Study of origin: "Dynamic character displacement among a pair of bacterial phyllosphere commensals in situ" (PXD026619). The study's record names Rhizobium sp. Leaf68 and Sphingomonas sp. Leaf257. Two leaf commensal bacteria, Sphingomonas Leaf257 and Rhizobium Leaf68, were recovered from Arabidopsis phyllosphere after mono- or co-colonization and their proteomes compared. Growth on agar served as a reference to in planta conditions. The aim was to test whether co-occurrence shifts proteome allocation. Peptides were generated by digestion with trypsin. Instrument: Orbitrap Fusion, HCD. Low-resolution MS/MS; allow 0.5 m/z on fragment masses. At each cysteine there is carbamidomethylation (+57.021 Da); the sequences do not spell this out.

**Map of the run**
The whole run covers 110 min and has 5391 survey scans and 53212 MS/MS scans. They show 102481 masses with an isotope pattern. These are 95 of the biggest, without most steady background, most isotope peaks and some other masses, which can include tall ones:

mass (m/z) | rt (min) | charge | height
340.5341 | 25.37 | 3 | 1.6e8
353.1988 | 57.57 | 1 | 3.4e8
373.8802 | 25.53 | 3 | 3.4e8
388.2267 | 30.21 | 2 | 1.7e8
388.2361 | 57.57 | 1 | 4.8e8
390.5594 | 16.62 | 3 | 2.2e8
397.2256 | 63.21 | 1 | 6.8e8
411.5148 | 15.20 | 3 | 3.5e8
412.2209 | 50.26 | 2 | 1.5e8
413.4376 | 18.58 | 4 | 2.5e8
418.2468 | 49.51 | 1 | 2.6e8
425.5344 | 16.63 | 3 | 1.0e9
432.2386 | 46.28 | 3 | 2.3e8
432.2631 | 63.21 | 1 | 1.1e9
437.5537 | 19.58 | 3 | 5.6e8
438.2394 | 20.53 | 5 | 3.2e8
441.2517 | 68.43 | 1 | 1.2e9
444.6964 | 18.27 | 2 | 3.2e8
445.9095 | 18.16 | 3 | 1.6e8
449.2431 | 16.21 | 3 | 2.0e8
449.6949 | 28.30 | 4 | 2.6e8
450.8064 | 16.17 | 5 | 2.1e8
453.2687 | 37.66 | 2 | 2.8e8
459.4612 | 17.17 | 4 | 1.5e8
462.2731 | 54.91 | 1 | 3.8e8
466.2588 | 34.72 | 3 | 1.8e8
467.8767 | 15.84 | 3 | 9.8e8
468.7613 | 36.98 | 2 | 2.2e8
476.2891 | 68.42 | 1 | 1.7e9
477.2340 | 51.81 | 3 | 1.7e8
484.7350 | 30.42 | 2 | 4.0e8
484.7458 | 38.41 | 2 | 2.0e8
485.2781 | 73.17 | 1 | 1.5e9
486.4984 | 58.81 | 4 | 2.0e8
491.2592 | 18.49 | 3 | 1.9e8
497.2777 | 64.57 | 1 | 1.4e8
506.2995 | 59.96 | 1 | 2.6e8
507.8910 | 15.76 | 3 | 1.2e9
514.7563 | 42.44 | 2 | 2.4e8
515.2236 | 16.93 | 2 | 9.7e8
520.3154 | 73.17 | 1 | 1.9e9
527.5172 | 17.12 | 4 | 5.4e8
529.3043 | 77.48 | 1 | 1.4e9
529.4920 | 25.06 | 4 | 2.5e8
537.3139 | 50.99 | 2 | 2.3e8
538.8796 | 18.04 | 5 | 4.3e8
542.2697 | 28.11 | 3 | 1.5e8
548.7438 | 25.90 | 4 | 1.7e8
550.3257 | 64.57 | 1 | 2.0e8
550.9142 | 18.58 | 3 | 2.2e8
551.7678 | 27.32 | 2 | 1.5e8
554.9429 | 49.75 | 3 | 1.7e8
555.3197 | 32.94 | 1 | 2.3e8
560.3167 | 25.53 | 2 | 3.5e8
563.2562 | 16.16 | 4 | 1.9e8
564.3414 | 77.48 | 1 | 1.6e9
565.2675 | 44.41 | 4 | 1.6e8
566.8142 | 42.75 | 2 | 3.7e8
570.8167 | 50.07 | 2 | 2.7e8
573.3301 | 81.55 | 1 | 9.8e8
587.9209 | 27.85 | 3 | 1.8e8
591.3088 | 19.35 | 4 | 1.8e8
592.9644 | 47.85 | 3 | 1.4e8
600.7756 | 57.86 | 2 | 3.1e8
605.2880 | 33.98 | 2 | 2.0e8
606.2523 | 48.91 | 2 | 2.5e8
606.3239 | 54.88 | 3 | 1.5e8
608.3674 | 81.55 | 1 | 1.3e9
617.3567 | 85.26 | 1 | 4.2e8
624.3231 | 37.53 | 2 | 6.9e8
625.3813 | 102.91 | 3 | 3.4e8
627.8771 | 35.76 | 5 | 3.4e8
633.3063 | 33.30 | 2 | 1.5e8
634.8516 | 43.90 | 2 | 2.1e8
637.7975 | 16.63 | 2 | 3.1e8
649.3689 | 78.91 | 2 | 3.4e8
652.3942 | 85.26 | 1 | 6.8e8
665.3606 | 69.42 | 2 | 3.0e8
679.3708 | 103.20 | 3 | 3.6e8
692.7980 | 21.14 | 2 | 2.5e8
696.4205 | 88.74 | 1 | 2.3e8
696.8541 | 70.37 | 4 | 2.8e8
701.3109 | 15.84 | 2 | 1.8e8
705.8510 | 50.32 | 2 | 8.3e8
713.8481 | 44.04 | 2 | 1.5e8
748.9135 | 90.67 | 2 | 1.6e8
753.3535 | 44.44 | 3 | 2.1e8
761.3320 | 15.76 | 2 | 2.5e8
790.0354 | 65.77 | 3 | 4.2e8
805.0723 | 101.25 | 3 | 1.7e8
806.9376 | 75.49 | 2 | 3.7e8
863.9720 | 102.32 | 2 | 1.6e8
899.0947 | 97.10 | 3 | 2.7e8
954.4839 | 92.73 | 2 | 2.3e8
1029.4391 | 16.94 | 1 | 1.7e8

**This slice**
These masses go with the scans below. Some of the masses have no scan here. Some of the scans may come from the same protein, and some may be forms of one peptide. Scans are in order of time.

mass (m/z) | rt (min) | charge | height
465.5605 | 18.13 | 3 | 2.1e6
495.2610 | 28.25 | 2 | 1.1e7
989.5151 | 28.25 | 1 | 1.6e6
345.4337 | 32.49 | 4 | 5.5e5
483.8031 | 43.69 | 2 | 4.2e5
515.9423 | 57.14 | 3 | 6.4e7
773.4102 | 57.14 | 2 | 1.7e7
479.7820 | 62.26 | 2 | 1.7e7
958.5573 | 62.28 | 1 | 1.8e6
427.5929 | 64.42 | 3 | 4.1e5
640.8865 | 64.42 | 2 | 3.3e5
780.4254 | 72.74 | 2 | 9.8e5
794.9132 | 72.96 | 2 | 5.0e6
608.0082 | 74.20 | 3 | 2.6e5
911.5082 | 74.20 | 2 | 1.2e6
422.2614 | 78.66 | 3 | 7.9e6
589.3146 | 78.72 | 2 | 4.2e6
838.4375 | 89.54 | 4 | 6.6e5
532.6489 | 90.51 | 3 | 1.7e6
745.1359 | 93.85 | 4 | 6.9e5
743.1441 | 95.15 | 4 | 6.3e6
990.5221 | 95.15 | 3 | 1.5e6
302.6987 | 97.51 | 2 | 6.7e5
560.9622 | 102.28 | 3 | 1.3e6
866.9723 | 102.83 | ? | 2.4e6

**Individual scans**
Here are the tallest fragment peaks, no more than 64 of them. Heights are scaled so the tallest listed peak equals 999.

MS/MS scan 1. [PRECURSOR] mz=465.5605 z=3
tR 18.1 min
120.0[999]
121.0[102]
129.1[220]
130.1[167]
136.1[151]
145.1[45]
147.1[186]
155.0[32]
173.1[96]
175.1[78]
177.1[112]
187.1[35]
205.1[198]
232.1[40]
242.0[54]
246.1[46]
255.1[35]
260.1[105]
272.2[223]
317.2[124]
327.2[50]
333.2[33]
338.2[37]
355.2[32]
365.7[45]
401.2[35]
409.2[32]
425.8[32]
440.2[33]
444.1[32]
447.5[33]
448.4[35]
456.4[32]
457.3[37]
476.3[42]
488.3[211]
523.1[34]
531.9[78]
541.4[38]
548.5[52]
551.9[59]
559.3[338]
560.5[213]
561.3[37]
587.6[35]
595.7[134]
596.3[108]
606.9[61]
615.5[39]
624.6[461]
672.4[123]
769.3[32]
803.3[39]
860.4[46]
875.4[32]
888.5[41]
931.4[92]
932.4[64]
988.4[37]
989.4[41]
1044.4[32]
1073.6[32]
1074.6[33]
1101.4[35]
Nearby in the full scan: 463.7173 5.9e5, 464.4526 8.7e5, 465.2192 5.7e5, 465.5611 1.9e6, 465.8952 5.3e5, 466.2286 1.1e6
Top candidate: FGAGSSGERNDGIK
Certainty: confident, 99%
Other candidates: n/a
From: Peptidoglycan DD-metalloendopeptidase family protein (N4G62_06330, A0ABU5LNX5, Sphingomonas sanguinis)
Fragment matches: 120.0 immonium F, 129.1 y(1)-18, 147.1 y(1), 177.1 a(2), 187.1 b(2)-18, 205.1 b(2), 260.1 y(2), 317.2 y(3), 333.2 b(4), 488.3 y(9)(2+), 531.9 y(10)(2+), 559.3 b(12)-18(2+), 595.7 y(12)(2+), 624.6 y(13)(2+) or b(13)(2+), 888.5 y(8)

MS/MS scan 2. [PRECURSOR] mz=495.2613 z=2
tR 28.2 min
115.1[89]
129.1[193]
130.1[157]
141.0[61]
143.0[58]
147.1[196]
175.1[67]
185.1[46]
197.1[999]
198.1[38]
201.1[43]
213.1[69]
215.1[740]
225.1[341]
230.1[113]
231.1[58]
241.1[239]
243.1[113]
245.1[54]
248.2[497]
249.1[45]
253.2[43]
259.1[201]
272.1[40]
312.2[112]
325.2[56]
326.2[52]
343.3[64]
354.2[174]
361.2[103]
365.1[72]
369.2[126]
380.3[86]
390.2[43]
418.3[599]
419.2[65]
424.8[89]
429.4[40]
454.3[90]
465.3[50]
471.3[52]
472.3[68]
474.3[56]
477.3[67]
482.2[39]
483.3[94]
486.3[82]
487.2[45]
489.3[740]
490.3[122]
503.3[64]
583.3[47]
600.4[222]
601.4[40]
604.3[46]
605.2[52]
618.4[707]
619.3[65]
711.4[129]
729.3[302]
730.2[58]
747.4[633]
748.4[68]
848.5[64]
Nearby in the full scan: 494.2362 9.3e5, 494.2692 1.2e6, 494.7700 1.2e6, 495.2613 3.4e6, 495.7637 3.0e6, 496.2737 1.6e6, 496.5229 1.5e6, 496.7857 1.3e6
Top candidate: ELEEAGLTK
Certainty: confident, 99%
Other candidates: n/a
From: DUF883 domain-containing protein (HKX05_05945, A0A7Y7QUW5, Sphingomonas sanguinis)
Fragment matches: 129.1 y(1)-18, 147.1 y(1), 215.1 a(2), 225.1 b(2)-18, 230.1 y(2)-18, 243.1 b(2), 248.2 y(2), 343.3 y(3)-18, 354.2 b(3)-18, 361.2 y(3), 418.3 y(4), 419.2 y(4) M+1, 471.3 y(5)-18, 472.3 y(5)-17, 483.3 b(4)-18, 486.3 prec-18(2+), 489.3 y(5), 490.3 y(5) M+1, 618.4 y(6), 619.3 y(6) M+1, 747.4 y(7), 748.4 y(7) M+1

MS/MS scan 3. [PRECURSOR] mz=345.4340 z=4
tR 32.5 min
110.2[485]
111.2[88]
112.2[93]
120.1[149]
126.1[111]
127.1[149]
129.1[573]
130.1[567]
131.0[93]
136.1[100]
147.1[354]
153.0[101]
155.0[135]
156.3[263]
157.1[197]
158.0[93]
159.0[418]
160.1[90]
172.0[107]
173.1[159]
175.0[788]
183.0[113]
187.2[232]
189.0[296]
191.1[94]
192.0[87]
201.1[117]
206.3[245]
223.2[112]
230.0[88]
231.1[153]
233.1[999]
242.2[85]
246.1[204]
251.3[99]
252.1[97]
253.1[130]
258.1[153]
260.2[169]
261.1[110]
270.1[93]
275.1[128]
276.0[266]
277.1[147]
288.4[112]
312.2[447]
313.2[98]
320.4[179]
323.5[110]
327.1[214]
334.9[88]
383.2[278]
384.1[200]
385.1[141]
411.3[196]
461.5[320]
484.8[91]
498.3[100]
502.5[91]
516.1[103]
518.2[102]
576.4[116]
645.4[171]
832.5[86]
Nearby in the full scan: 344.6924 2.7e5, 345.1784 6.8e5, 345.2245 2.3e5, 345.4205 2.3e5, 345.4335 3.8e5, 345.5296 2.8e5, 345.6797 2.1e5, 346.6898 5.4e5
Top candidate: unidentified

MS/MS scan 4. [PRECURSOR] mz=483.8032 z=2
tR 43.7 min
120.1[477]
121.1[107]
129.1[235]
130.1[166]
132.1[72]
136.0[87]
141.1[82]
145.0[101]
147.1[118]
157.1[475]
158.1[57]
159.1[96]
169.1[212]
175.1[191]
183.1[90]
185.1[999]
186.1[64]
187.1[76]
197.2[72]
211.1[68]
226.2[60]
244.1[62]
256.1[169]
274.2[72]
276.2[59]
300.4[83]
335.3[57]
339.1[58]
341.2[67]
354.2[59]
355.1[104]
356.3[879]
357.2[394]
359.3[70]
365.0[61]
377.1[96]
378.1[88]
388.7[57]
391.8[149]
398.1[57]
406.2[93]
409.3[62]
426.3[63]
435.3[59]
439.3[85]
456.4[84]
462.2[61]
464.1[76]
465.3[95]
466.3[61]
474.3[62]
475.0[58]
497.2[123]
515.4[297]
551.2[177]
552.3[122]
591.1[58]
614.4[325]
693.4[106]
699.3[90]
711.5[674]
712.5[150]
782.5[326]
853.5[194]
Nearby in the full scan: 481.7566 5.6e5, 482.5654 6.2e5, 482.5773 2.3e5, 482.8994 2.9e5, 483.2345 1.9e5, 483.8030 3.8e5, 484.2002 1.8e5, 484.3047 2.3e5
Top candidate: IAAPVGTPIK
Certainty: confident, 99%
Other candidates: n/a
From: Peptidoglycan DD-metalloendopeptidase family protein (N4G62_06330, A0ABU5LNX5, Sphingomonas sanguinis)
Fragment matches: 129.1 y(1)-18, 147.1 y(1), 157.1 a(2), 185.1 b(2), 256.1 b(3), 335.3 b(4)-18, 339.1 y(3)-18, 356.3 y(7)(2+), 391.8 y(8)(2+), 435.3 b(5)-17, 515.4 y(5), 614.4 y(6), 693.4 y(7)-18, 711.5 y(7), 712.5 y(7) M+1, 782.5 y(8), 853.5 y(9)

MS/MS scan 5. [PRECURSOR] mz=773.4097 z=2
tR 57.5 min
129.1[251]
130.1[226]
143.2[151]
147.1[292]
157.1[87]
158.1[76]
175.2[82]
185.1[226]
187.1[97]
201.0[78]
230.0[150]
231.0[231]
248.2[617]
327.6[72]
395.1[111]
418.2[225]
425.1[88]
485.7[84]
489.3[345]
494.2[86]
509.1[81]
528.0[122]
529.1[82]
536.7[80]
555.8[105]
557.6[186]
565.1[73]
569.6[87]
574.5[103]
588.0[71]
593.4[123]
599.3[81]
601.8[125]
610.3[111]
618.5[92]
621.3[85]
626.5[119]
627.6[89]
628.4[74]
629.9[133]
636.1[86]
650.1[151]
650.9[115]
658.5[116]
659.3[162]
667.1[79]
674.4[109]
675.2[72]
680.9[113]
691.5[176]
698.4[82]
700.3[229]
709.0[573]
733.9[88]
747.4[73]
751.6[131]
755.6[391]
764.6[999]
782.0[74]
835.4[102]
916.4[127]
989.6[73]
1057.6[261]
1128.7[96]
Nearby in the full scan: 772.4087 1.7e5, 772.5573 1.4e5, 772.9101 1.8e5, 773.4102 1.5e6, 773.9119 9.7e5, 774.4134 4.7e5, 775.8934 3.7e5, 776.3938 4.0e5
Relative to scan 2, the neutral mass is about 556.30 Da heavier. Shared peaks include that scan's y(1), y(2), y(4), y(5) and y(7).
Top candidate: ETGLRELEEAGLTK
Certainty: confident, 99%
Other candidates: n/a
From: DUF883 domain-containing protein (HKX05_05945, A0A7Y7QUW5, Sphingomonas sanguinis)
Fragment matches: 129.1 y(1)-18, 147.1 y(1), 231.0 b(2), 248.2 y(2), 418.2 y(4), 489.3 y(5), 629.9 y(11)(2+), 658.5 y(12)(2+) or a(6), 709.0 y(13)(2+), 747.4 y(7), 764.6 prec-18(2+), 989.6 y(9), 1057.6 b(9)

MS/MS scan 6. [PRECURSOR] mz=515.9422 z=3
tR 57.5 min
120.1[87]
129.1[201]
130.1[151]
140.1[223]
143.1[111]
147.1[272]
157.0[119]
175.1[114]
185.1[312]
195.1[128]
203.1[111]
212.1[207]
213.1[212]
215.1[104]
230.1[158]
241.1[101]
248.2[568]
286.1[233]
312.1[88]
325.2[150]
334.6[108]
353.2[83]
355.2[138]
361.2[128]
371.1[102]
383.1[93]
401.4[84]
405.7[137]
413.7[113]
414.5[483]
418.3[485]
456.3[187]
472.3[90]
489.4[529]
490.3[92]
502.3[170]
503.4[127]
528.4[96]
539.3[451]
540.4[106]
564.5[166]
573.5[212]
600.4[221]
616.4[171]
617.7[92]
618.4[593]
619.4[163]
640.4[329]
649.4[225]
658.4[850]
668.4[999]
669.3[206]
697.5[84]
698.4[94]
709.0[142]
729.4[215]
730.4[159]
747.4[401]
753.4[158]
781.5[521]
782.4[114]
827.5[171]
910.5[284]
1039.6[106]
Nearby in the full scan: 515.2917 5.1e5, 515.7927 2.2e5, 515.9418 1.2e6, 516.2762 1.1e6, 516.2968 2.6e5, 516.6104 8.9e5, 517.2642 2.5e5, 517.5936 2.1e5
The same neutral mass as scan 5, in a different charge state and at about the same time. Shared peaks include that scan's y(1), y(2), y(4), y(5), y(7) and y(13)(2+).
Top candidate: ETGLRELEEAGLTK
Certainty: confident, 99%
Other candidates: n/a
From: DUF883 domain-containing protein (HKX05_05945, A0A7Y7QUW5, Sphingomonas sanguinis)
Fragment matches: 129.1 y(1)-18, 147.1 y(1), 203.1 a(2), 213.1 b(2)-18, 248.2 y(2), 361.2 y(3), 418.3 y(4), 472.3 y(5)-17, 489.4 y(5), 490.3 y(5) M+1, 539.3 b(5)-18, 573.5 y(10)(2+), 600.4 y(6)-18, 618.4 y(6), 619.4 y(6) M+1, 658.4 y(12)(2+), 668.4 b(6)-18, 669.3 b(6)-18 M+1, 709.0 y(13)(2+), 747.4 y(7), 781.5 b(7)-18, 782.4 b(7)-18 M+1, 910.5 b(8)-18, 1039.6 b(9)-18

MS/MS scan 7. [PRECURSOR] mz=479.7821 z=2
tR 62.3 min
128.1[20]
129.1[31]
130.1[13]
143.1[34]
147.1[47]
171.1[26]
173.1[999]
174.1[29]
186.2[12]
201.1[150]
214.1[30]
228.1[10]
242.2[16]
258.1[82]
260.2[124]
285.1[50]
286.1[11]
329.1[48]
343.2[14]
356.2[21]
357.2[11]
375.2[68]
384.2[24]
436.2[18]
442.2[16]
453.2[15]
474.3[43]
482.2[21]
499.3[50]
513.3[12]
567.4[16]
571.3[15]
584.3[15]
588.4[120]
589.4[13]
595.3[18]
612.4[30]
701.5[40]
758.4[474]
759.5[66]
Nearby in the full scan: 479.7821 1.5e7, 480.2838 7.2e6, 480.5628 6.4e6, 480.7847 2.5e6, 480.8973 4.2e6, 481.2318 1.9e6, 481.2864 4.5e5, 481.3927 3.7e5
Top candidate: SLGLNVDLK
Certainty: confident, 99%
Other candidates: n/a
From: DNA-directed RNA polymerase subunit beta (rpoB, A0ABU5LLR7, Sphingomonas sanguinis)
Fragment matches: 129.1 y(1)-18, 147.1 y(1), 173.1 a(2), 201.1 b(2), 258.1 b(3), 260.2 y(2), 375.2 y(3), 474.3 y(4), 584.3 b(6), 588.4 y(5), 589.4 y(5) M+1, 701.5 y(6), 758.4 y(7), 759.5 y(7) M+1

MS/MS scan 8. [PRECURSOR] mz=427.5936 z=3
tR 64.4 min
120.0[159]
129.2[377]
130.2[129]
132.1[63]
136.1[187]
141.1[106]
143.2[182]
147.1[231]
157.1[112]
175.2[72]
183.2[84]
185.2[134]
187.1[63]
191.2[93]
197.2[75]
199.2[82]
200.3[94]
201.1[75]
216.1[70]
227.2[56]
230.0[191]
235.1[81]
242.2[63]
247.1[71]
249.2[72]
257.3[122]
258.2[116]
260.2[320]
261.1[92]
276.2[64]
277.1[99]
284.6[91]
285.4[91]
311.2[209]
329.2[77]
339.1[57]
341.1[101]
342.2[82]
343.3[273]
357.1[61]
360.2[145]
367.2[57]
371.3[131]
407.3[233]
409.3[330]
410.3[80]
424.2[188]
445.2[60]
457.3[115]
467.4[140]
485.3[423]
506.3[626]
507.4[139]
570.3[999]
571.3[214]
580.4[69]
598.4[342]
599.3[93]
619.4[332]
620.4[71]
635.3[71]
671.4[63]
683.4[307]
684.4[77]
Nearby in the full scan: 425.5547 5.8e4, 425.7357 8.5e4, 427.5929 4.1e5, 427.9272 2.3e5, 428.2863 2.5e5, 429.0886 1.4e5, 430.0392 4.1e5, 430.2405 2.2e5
Top candidate: KVTVGIIYM(ox)LK
Certainty: confident, 99%
Other candidates: n/a
From: DNA-directed RNA polymerase subunit beta (rpoB, A0ABU5LLR7, Sphingomonas sanguinis)
Fragment matches: 129.2 y(1)-18, 136.1 immonium Y, 147.1 y(1), 242.2 y(2)-18, 260.2 y(2), 311.2 b(3)-18, 329.2 b(3), 407.3 y(3), 467.4 b(5)-18, 485.3 b(5), 570.3 y(4), 571.3 y(4) M+1, 580.4 b(6)-18, 598.4 b(6), 599.3 b(6) M+1, 683.4 y(5), 684.4 y(5) M+1

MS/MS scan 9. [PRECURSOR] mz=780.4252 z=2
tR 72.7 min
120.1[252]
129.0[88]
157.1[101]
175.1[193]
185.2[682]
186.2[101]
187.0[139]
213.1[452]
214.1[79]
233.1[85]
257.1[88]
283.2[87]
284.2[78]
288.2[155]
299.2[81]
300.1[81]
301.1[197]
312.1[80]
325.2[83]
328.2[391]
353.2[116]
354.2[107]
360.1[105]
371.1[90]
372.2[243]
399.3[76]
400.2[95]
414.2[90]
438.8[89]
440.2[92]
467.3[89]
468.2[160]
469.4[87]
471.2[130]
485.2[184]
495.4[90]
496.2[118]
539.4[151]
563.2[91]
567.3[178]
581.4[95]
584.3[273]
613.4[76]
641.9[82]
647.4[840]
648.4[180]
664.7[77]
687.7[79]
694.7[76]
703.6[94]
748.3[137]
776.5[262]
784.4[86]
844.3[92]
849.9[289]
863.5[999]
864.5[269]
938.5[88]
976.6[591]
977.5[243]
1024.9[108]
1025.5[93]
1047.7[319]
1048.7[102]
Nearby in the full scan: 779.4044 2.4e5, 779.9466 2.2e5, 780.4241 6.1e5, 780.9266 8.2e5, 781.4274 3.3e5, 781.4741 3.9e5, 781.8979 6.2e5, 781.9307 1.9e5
Top candidate: IVDANALSEPYVLR
Certainty: confident, 99%
Other candidates: n/a
From: Peptidoglycan DD-metalloendopeptidase family protein (N4G62_06330, A0ABU5LNX5, Sphingomonas sanguinis)
Fragment matches: 157.1 y(1)-18, 175.1 y(1), 185.2 a(2), 213.1 b(2), 288.2 y(2), 328.2 b(3), 399.3 b(4), 485.2 a(5), 495.4 b(5)-18, 496.2 b(5)-17, 567.3 b(6)-17, 581.4 y(10)(2+), 584.3 b(6), 647.4 y(5), 648.4 y(5) M+1, 776.5 y(6), 784.4 b(8), 863.5 y(7), 864.5 y(7) M+1, 976.6 y(8), 977.5 y(8) M+1, 1047.7 y(9), 1048.7 y(9) M+1

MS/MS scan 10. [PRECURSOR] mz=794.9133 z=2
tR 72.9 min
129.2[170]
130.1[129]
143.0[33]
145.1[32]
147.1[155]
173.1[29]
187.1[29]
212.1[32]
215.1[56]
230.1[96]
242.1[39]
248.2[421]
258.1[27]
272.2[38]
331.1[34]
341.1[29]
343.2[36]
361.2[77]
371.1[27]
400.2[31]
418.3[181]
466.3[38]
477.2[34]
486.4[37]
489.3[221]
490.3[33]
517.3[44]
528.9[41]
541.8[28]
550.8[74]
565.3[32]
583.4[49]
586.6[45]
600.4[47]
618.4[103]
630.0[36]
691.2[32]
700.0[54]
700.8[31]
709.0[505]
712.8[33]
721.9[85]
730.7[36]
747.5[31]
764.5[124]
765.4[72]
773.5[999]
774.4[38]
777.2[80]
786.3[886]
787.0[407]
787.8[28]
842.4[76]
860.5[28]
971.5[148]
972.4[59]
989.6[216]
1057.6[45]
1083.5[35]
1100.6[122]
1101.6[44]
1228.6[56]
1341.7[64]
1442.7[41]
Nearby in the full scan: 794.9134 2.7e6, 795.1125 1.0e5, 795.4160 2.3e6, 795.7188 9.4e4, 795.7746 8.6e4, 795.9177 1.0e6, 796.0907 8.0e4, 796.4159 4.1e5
Relative to scan 5, the neutral mass is about 43.01 Da heavier. The peaks in common include that scan's y(1), y(2), y(4), y(5), y(7), y(9), y(11)(2+) and y(13)(2+). Shifted by that mass: scan 5's b(9) to 1100.6.
Top candidate: (carb)-ETGLRELEEAGLTK
Certainty: fairly confident, 85%
Other candidates: something else (doubtful, 15%)
From: DUF883 domain-containing protein (HKX05_05945, A0A7Y7QUW5, Sphingomonas sanguinis)
Fragment matches: 129.2 y(1)-18, 145.1 a(1), 147.1 y(1), 173.1 b(1), 230.1 y(2)-18, 248.2 y(2), 331.1 b(3), 343.2 y(3)-18, 361.2 y(3), 418.3 y(4), 489.3 y(5), 490.3 y(5) M+1, 583.4 b(5)-17, 618.4 y(6), 630.0 y(11)(2+), 709.0 y(13)(2+), 721.9 b(13)(2+), 747.5 y(7), 786.3 prec-18(2+), 842.4 b(7), 860.5 y(8), 971.5 b(8), 989.6 y(9), 1083.5 b(9)-17, 1100.6 b(9), 1101.6 b(9) M+1, 1228.6 b(11), 1341.7 b(12), 1442.7 b(13)

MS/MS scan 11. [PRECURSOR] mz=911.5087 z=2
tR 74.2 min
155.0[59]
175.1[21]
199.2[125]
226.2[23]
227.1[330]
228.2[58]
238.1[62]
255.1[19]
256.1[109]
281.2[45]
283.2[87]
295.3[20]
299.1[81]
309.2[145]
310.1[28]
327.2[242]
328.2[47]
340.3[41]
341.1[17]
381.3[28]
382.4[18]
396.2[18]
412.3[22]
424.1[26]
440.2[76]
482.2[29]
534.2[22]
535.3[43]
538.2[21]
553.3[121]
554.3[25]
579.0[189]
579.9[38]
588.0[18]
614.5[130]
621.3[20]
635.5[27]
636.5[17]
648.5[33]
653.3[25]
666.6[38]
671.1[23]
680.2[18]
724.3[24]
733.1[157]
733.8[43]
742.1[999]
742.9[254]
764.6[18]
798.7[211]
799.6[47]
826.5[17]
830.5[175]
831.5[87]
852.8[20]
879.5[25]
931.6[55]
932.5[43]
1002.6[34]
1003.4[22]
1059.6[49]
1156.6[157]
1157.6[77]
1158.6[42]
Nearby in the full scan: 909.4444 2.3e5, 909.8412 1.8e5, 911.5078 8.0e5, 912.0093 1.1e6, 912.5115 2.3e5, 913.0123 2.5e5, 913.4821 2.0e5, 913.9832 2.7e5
Top candidate: ILIPGTAPGATPLSSAAER
Certainty: confident, 99%
Other candidates: n/a
From: Peptidoglycan DD-metalloendopeptidase family protein (N4G62_06330, A0ABU5LNX5, Sphingomonas sanguinis)
Fragment matches: 175.1 y(1), 199.2 a(2), 227.1 b(2), 340.3 b(3), 579.0 y(12)(2+), 614.5 y(13)(2+), 648.5 b(7)-18, 666.6 b(7), 733.1 y(16)-18(2+), 742.1 y(16)(2+), 798.7 y(17)(2+), 830.5 y(8), 831.5 y(8) M+1, 931.6 y(9), 1002.6 y(10), 1059.6 y(11), 1156.6 y(12), 1157.6 y(12) M+1

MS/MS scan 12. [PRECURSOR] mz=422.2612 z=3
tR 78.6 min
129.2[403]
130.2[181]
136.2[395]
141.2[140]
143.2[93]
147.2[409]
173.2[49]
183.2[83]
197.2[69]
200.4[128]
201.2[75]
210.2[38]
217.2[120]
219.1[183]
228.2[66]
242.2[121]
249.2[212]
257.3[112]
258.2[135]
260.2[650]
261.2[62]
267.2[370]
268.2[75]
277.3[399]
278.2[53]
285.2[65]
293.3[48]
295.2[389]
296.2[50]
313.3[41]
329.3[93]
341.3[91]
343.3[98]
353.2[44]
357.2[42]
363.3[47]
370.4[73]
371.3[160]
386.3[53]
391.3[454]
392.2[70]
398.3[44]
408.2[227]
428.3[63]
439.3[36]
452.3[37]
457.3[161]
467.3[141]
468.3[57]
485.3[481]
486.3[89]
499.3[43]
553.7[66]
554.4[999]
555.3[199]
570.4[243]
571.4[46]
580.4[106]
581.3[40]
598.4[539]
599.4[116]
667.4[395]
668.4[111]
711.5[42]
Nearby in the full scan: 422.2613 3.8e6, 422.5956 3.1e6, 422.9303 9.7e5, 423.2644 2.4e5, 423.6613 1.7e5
Against scan 8, the neutral mass is about 16.00 Da lighter. Shared peaks include scan 8's b(3), b(5), b(6), y(1) and y(2). Shifted by that mass: that scan's y(3) to 391.3, y(4) to 554.4, y(5) to 667.4.
Top candidate: KVTVGIIYMLK
Certainty: confident, 99%
Other candidates: n/a
From: DNA-directed RNA polymerase subunit beta (rpoB, A0ABU5LLR7, Sphingomonas sanguinis)
Fragment matches: 129.2 y(1)-18, 136.2 immonium Y, 147.2 y(1), 210.2 b(2)-18, 228.2 b(2), 242.2 y(2)-18, 260.2 y(2), 329.3 b(3), 391.3 y(3), 392.2 y(3) M+1, 428.3 b(4), 467.3 b(5)-18, 485.3 b(5), 486.3 b(5) M+1, 554.4 y(4), 555.3 y(4) M+1, 580.4 b(6)-18, 598.4 b(6), 599.4 b(6) M+1, 667.4 y(5), 668.4 y(5) M+1, 711.5 b(7)

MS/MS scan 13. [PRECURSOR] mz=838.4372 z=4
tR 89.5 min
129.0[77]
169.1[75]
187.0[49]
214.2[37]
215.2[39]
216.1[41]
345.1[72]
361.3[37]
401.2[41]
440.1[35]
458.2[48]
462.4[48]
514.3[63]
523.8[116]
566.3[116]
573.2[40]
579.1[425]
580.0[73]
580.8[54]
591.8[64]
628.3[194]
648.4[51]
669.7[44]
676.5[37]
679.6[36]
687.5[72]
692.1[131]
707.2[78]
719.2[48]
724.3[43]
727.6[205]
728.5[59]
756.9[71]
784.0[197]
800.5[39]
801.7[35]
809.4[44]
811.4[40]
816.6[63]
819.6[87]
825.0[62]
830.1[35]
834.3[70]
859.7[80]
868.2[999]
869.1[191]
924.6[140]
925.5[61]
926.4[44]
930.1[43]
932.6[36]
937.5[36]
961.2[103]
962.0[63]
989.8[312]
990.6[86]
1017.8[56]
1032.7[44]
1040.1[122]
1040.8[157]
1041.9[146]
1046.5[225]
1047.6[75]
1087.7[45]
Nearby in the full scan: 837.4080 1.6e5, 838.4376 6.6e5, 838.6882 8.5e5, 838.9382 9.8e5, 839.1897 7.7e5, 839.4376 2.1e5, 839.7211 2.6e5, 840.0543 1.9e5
Top candidate: AAAFKLDVDDILTGGEPALASNQEPAKPSATPR
Certainty: confident, 99%
Other candidates: n/a
From: Peptidoglycan DD-metalloendopeptidase family protein (N4G62_06330, A0ABU5LNX5, Sphingomonas sanguinis)
Fragment matches: 214.2 b(3), 361.3 b(4), 523.8 b(10)(2+), 579.1 y(17)(3+), 628.3 y(6), 692.1 y(13)(2+), 727.6 y(14)(2+), 784.0 y(15)(2+), 816.6 b(8), 819.6 y(16)(2+), 868.2 y(17)(2+), 924.6 y(9), 925.5 y(9) M+1, 932.6 y(18)(2+), 961.2 y(19)(2+), 989.8 y(20)(2+), 1040.1 y(21)(2+), 1046.5 b(10), 1047.6 b(10) M+1

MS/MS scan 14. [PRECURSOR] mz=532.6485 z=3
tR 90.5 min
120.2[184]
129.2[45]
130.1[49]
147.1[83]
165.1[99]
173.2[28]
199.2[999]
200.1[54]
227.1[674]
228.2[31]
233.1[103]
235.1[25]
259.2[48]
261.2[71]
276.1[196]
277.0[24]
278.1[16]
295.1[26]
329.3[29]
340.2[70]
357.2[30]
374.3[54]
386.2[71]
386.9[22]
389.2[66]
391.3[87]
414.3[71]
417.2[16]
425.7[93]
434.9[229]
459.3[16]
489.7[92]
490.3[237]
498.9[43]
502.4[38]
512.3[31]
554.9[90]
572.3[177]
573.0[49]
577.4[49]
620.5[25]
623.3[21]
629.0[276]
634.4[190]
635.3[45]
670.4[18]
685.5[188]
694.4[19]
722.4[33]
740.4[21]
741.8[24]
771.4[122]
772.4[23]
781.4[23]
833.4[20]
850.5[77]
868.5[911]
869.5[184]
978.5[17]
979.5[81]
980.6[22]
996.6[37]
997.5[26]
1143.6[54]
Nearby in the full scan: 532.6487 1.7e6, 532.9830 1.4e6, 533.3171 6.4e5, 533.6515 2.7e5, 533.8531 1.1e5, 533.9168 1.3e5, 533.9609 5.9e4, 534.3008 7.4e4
Top candidate: LLILFQPHGYGPLK
Certainty: fairly confident, 95%
Other candidates: n/a
From: UDP-N-acetylmuramate--alanine ligase (HKX05_15725, A0A7Y7USJ8, Sphingomonas sanguinis)
Fragment matches: 120.2 immonium F, 129.2 y(1)-18, 130.1 y(1)-17, 147.1 y(1), 199.2 a(2), 227.1 b(2), 357.2 y(3), 386.2 y(7)(2+), 414.3 y(4), 434.9 y(8)(2+), 498.9 y(9)(2+), 572.3 y(10)(2+), 577.4 y(5), 629.0 y(11)(2+), 634.4 y(6), 635.3 y(6) M+1, 685.5 y(12)(2+), 771.4 y(7), 772.4 y(7) M+1, 868.5 y(8), 869.5 y(8) M+1, 979.5 y(9)-17, 980.6 y(9)-17 M+1, 996.6 y(9), 997.5 y(9) M+1, 1143.6 y(10)

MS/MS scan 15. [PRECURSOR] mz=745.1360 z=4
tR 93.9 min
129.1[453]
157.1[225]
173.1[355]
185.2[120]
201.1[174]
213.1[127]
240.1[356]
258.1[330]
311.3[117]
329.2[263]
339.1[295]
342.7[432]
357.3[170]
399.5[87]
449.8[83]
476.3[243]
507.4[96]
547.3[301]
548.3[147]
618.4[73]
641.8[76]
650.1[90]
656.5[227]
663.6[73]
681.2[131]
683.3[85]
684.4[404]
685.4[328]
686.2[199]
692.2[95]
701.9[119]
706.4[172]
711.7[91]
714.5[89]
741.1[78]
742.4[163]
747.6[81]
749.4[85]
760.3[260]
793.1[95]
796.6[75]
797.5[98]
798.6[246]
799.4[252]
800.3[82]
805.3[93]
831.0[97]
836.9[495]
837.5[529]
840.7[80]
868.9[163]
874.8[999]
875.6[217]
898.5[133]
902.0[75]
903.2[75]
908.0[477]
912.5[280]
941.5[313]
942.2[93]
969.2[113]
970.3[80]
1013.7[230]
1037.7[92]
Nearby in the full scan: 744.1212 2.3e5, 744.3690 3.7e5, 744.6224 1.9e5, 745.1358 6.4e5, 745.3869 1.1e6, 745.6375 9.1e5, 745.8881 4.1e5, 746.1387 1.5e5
Top candidate: GVTVIDDFGHNPDKIAATLDTLHAFPGR
Certainty: confident, 99%
Other candidates: n/a
From: UDP-N-acetylmuramate--alanine ligase (HKX05_15725, A0A7Y7USJ8, Sphingomonas sanguinis)
Fragment matches: 129.1 a(2), 157.1 b(2), 240.1 b(3)-18, 258.1 b(3), 329.2 y(3), 339.1 b(4)-18, 342.7 y(6)(2+), 357.3 b(4), 399.5 y(7)(2+), 449.8 y(8)(2+), 476.3 y(4), 507.4 y(9)(2+), 547.3 y(5), 548.3 y(5) M+1, 684.4 y(6), 692.2 y(19)(3+), 742.4 y(14)(2+), 797.5 y(7), 798.6 y(22)(3+), 836.9 y(23)(3+), 840.7 b(16)(2+), 874.8 y(24)(3+), 898.5 y(8), 912.5 y(17)(2+), 941.5 y(26)(3+), 969.2 y(18)(2+), 1013.7 y(9), 1037.7 y(19)(2+)

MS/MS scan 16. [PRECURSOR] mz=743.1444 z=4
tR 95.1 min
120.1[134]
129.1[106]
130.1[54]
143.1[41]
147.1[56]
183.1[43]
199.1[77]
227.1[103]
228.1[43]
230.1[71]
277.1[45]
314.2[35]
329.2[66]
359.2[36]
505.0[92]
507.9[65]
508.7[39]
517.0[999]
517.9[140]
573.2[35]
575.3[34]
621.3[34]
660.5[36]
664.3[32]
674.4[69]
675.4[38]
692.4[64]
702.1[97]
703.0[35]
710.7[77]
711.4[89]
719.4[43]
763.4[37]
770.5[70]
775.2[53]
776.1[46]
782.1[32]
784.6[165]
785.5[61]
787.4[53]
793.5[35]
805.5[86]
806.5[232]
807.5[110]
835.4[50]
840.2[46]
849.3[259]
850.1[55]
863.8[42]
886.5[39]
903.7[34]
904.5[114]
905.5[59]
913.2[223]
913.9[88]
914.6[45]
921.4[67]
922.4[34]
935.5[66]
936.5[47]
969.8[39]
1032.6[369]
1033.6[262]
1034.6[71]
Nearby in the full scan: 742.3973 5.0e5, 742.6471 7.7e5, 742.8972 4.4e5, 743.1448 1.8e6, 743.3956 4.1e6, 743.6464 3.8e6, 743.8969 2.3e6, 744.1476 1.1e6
Top candidate: TKVYEAIVKGDDTFEAGIPESFNVLVK
Certainty: confident, 99%
Other candidates: n/a
From: DNA-directed RNA polymerase subunit beta (rpoB, A0ABU5LLR7, Sphingomonas sanguinis)
Fragment matches: 120.1 immonium F, 129.1 y(1)-18, 147.1 y(1), 230.1 b(2), 329.2 b(3), 359.2 y(3), 517.0 b(9)(2+) or y(9)(2+), 621.3 b(5), 674.4 b(6)-18, 692.4 b(6), 702.1 y(13)(2+) or b(13)-18(2+), 719.4 y(6), 784.6 b(14)(2+), 787.4 b(7)-18, 805.5 b(7), 806.5 y(7), 807.5 y(7) M+1, 849.3 b(15)(2+), 886.5 b(8)-18, 904.5 b(8), 905.5 b(8) M+1, 913.2 b(17)(2+), 935.5 y(8), 936.5 y(8) M+1, 1032.6 y(9) or b(9)

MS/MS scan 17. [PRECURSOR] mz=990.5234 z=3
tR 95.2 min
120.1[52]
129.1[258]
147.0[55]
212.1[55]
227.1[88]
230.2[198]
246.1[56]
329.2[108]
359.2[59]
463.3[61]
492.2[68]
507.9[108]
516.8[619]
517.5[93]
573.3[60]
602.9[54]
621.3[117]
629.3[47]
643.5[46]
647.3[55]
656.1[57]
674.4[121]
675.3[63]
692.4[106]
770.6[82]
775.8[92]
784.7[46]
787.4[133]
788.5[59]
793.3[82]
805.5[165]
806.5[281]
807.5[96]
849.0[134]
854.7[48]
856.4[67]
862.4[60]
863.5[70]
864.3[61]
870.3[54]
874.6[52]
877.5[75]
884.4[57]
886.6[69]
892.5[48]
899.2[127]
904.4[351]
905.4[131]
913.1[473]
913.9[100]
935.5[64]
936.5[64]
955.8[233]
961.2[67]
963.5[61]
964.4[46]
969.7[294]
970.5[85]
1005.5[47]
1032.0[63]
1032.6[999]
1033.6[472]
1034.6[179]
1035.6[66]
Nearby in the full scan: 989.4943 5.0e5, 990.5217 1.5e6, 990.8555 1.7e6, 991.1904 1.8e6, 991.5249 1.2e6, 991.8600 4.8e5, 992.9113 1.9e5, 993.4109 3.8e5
Same neutral mass as scan 16, at another charge and at about the same time. The peaks in common include that scan's b(6), b(7), b(15)(2+), b(17)(2+), y(1), y(3), y(7) and y(8).
Top candidate: TKVYEAIVKGDDTFEAGIPESFNVLVK
Certainty: confident, 99%
Other candidates: n/a
From: DNA-directed RNA polymerase subunit beta (rpoB, A0ABU5LLR7, Sphingomonas sanguinis)
Fragment matches: 120.1 immonium F, 129.1 y(1)-18, 147.0 y(1), 212.1 b(2)-18, 230.2 b(2), 246.1 y(2), 329.2 b(3), 359.2 y(3), 492.2 b(4), 516.8 b(9)(2+) or y(9)(2+), 573.3 y(10)(2+), 621.3 b(5), 674.4 b(6)-18, 675.3 b(6)-18 M+1, 692.4 b(6), 787.4 b(7)-18, 805.5 b(7), 806.5 y(7), 807.5 y(7) M+1, 849.0 b(15)(2+), 884.4 b(16)(2+), 886.6 b(8)-18, 913.1 b(17)(2+), 935.5 y(8), 969.7 y(18)(2+) or b(18)(2+), 1032.6 y(9) or b(9)

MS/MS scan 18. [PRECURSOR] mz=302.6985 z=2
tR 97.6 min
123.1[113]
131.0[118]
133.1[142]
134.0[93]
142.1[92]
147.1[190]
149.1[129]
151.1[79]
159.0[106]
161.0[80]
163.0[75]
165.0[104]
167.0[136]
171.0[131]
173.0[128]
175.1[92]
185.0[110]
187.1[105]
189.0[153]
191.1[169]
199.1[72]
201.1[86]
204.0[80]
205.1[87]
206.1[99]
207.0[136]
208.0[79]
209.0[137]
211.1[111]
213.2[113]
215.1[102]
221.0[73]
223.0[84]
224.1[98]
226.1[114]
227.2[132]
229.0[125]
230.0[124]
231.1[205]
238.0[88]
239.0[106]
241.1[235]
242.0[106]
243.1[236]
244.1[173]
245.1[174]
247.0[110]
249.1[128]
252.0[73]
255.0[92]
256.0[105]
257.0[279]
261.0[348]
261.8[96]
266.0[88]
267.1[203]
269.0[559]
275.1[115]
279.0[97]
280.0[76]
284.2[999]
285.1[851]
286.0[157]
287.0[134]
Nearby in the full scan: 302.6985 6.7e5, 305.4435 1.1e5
Top candidate: unknown

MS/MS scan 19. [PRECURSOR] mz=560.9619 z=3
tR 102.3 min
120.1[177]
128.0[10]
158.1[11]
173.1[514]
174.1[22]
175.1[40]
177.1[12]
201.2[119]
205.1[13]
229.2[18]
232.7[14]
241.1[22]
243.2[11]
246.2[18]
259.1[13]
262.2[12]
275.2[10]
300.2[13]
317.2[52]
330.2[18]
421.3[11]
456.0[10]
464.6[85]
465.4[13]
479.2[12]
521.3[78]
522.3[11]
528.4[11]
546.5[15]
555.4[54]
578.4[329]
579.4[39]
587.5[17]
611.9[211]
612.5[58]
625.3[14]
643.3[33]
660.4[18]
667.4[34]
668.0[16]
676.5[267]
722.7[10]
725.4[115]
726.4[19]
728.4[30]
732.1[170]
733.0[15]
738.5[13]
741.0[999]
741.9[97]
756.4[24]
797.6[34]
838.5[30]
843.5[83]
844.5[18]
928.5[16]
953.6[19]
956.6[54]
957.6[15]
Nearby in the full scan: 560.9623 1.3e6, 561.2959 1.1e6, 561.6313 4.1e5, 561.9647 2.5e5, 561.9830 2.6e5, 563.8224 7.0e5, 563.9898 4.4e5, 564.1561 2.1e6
Top candidate: SLEELRDLFGGFAAR
Certainty: confident, 99%
Other candidates: n/a
From: UDP-N-acetylmuramate--alanine ligase (HKX05_15725, A0A7Y7USJ8, Sphingomonas sanguinis)
Fragment matches: 120.1 immonium F, 173.1 a(2), 175.1 y(1), 201.2 b(2), 317.2 y(3), 521.3 y(5), 522.3 y(5) M+1, 555.4 y(10)(2+), 578.4 y(6), 579.4 y(6) M+1, 611.9 y(11)(2+), 667.4 y(12)-18(2+), 676.5 y(12)(2+), 725.4 y(7), 726.4 y(7) M+1, 728.4 b(6), 732.1 y(13)-18(2+), 741.0 y(13)(2+), 797.6 y(14)(2+), 838.5 y(8), 843.5 b(7), 844.5 b(7) M+1, 956.6 b(8), 957.6 b(8) M+1

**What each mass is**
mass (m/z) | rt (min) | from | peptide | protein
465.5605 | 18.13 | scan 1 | FGAGSSGERNDGIK | Peptidoglycan DD-metalloendopeptidase family protein (A0ABU5LNX5)
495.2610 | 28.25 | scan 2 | ELEEAGLTK | DUF883 domain-containing protein (A0A7Y7QUW5)
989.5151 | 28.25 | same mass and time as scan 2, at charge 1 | ELEEAGLTK | DUF883 domain-containing protein (A0A7Y7QUW5)
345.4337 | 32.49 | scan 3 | no label | -
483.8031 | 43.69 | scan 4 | IAAPVGTPIK | Peptidoglycan DD-metalloendopeptidase family protein (A0ABU5LNX5)
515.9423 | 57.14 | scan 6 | ETGLRELEEAGLTK | DUF883 domain-containing protein (A0A7Y7QUW5)
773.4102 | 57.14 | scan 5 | ETGLRELEEAGLTK | DUF883 domain-containing protein (A0A7Y7QUW5)
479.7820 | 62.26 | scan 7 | SLGLNVDLK | rpoB
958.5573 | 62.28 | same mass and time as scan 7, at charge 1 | SLGLNVDLK | rpoB
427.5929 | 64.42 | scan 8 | KVTVGIIYM(ox)LK | rpoB
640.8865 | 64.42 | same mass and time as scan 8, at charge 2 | KVTVGIIYM(ox)LK | rpoB
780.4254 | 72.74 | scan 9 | IVDANALSEPYVLR | Peptidoglycan DD-metalloendopeptidase family protein (A0ABU5LNX5)
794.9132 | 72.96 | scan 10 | (carb)-ETGLRELEEAGLTK | DUF883 domain-containing protein (A0A7Y7QUW5)
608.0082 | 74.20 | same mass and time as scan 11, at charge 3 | ILIPGTAPGATPLSSAAER | Peptidoglycan DD-metalloendopeptidase family protein (A0ABU5LNX5)
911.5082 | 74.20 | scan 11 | ILIPGTAPGATPLSSAAER | Peptidoglycan DD-metalloendopeptidase family protein (A0ABU5LNX5)
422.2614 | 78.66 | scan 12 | KVTVGIIYMLK | rpoB
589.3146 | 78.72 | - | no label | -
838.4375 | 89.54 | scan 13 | AAAFKLDVDDILTGGEPALASNQEPAKPSATPR | Peptidoglycan DD-metalloendopeptidase family protein (A0ABU5LNX5)
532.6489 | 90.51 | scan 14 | LLILFQPHGYGPLK | UDP-N-acetylmuramate--alanine ligase (A0A7Y7USJ8)
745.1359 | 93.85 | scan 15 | GVTVIDDFGHNPDKIAATLDTLHAFPGR | UDP-N-acetylmuramate--alanine ligase (A0A7Y7USJ8)
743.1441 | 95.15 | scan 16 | TKVYEAIVKGDDTFEAGIPESFNVLVK | rpoB
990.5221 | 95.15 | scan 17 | TKVYEAIVKGDDTFEAGIPESFNVLVK | rpoB
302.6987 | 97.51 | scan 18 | no label | -
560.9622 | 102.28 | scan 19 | SLEELRDLFGGFAAR | UDP-N-acetylmuramate--alanine ligase (A0A7Y7USJ8)
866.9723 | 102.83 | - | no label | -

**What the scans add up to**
- Scans 1, 4, 9, 11 and 13: 5 peptides of Peptidoglycan DD-metalloendopeptidase family protein (N4G62_06330, A0ABU5LNX5, Sphingomonas sanguinis). These scans cover residues 203-216, 221-272 and 303-326 of its 413 residues.
- Scans 2, 5, 6 and 10: 2 peptides of DUF883 domain-containing protein (HKX05_05945, A0A7Y7QUW5, Sphingomonas sanguinis). These scans cover residues 102-115 of its 150 residues.
- Scans 7, 8, 12, 16 and 17: 3 peptides of DNA-directed RNA polymerase subunit beta (rpoB, A0ABU5LLR7, Sphingomonas sanguinis). These scans cover residues 1261-1271, 1339-1365 and 1369-1377 of its 1392 residues.
- Scans 14, 15 and 19: 3 peptides of UDP-N-acetylmuramate--alanine ligase (HKX05_15725, A0A7Y7USJ8, Sphingomonas sanguinis). These scans cover residues 198-212 and 323-364 of its 463 residues.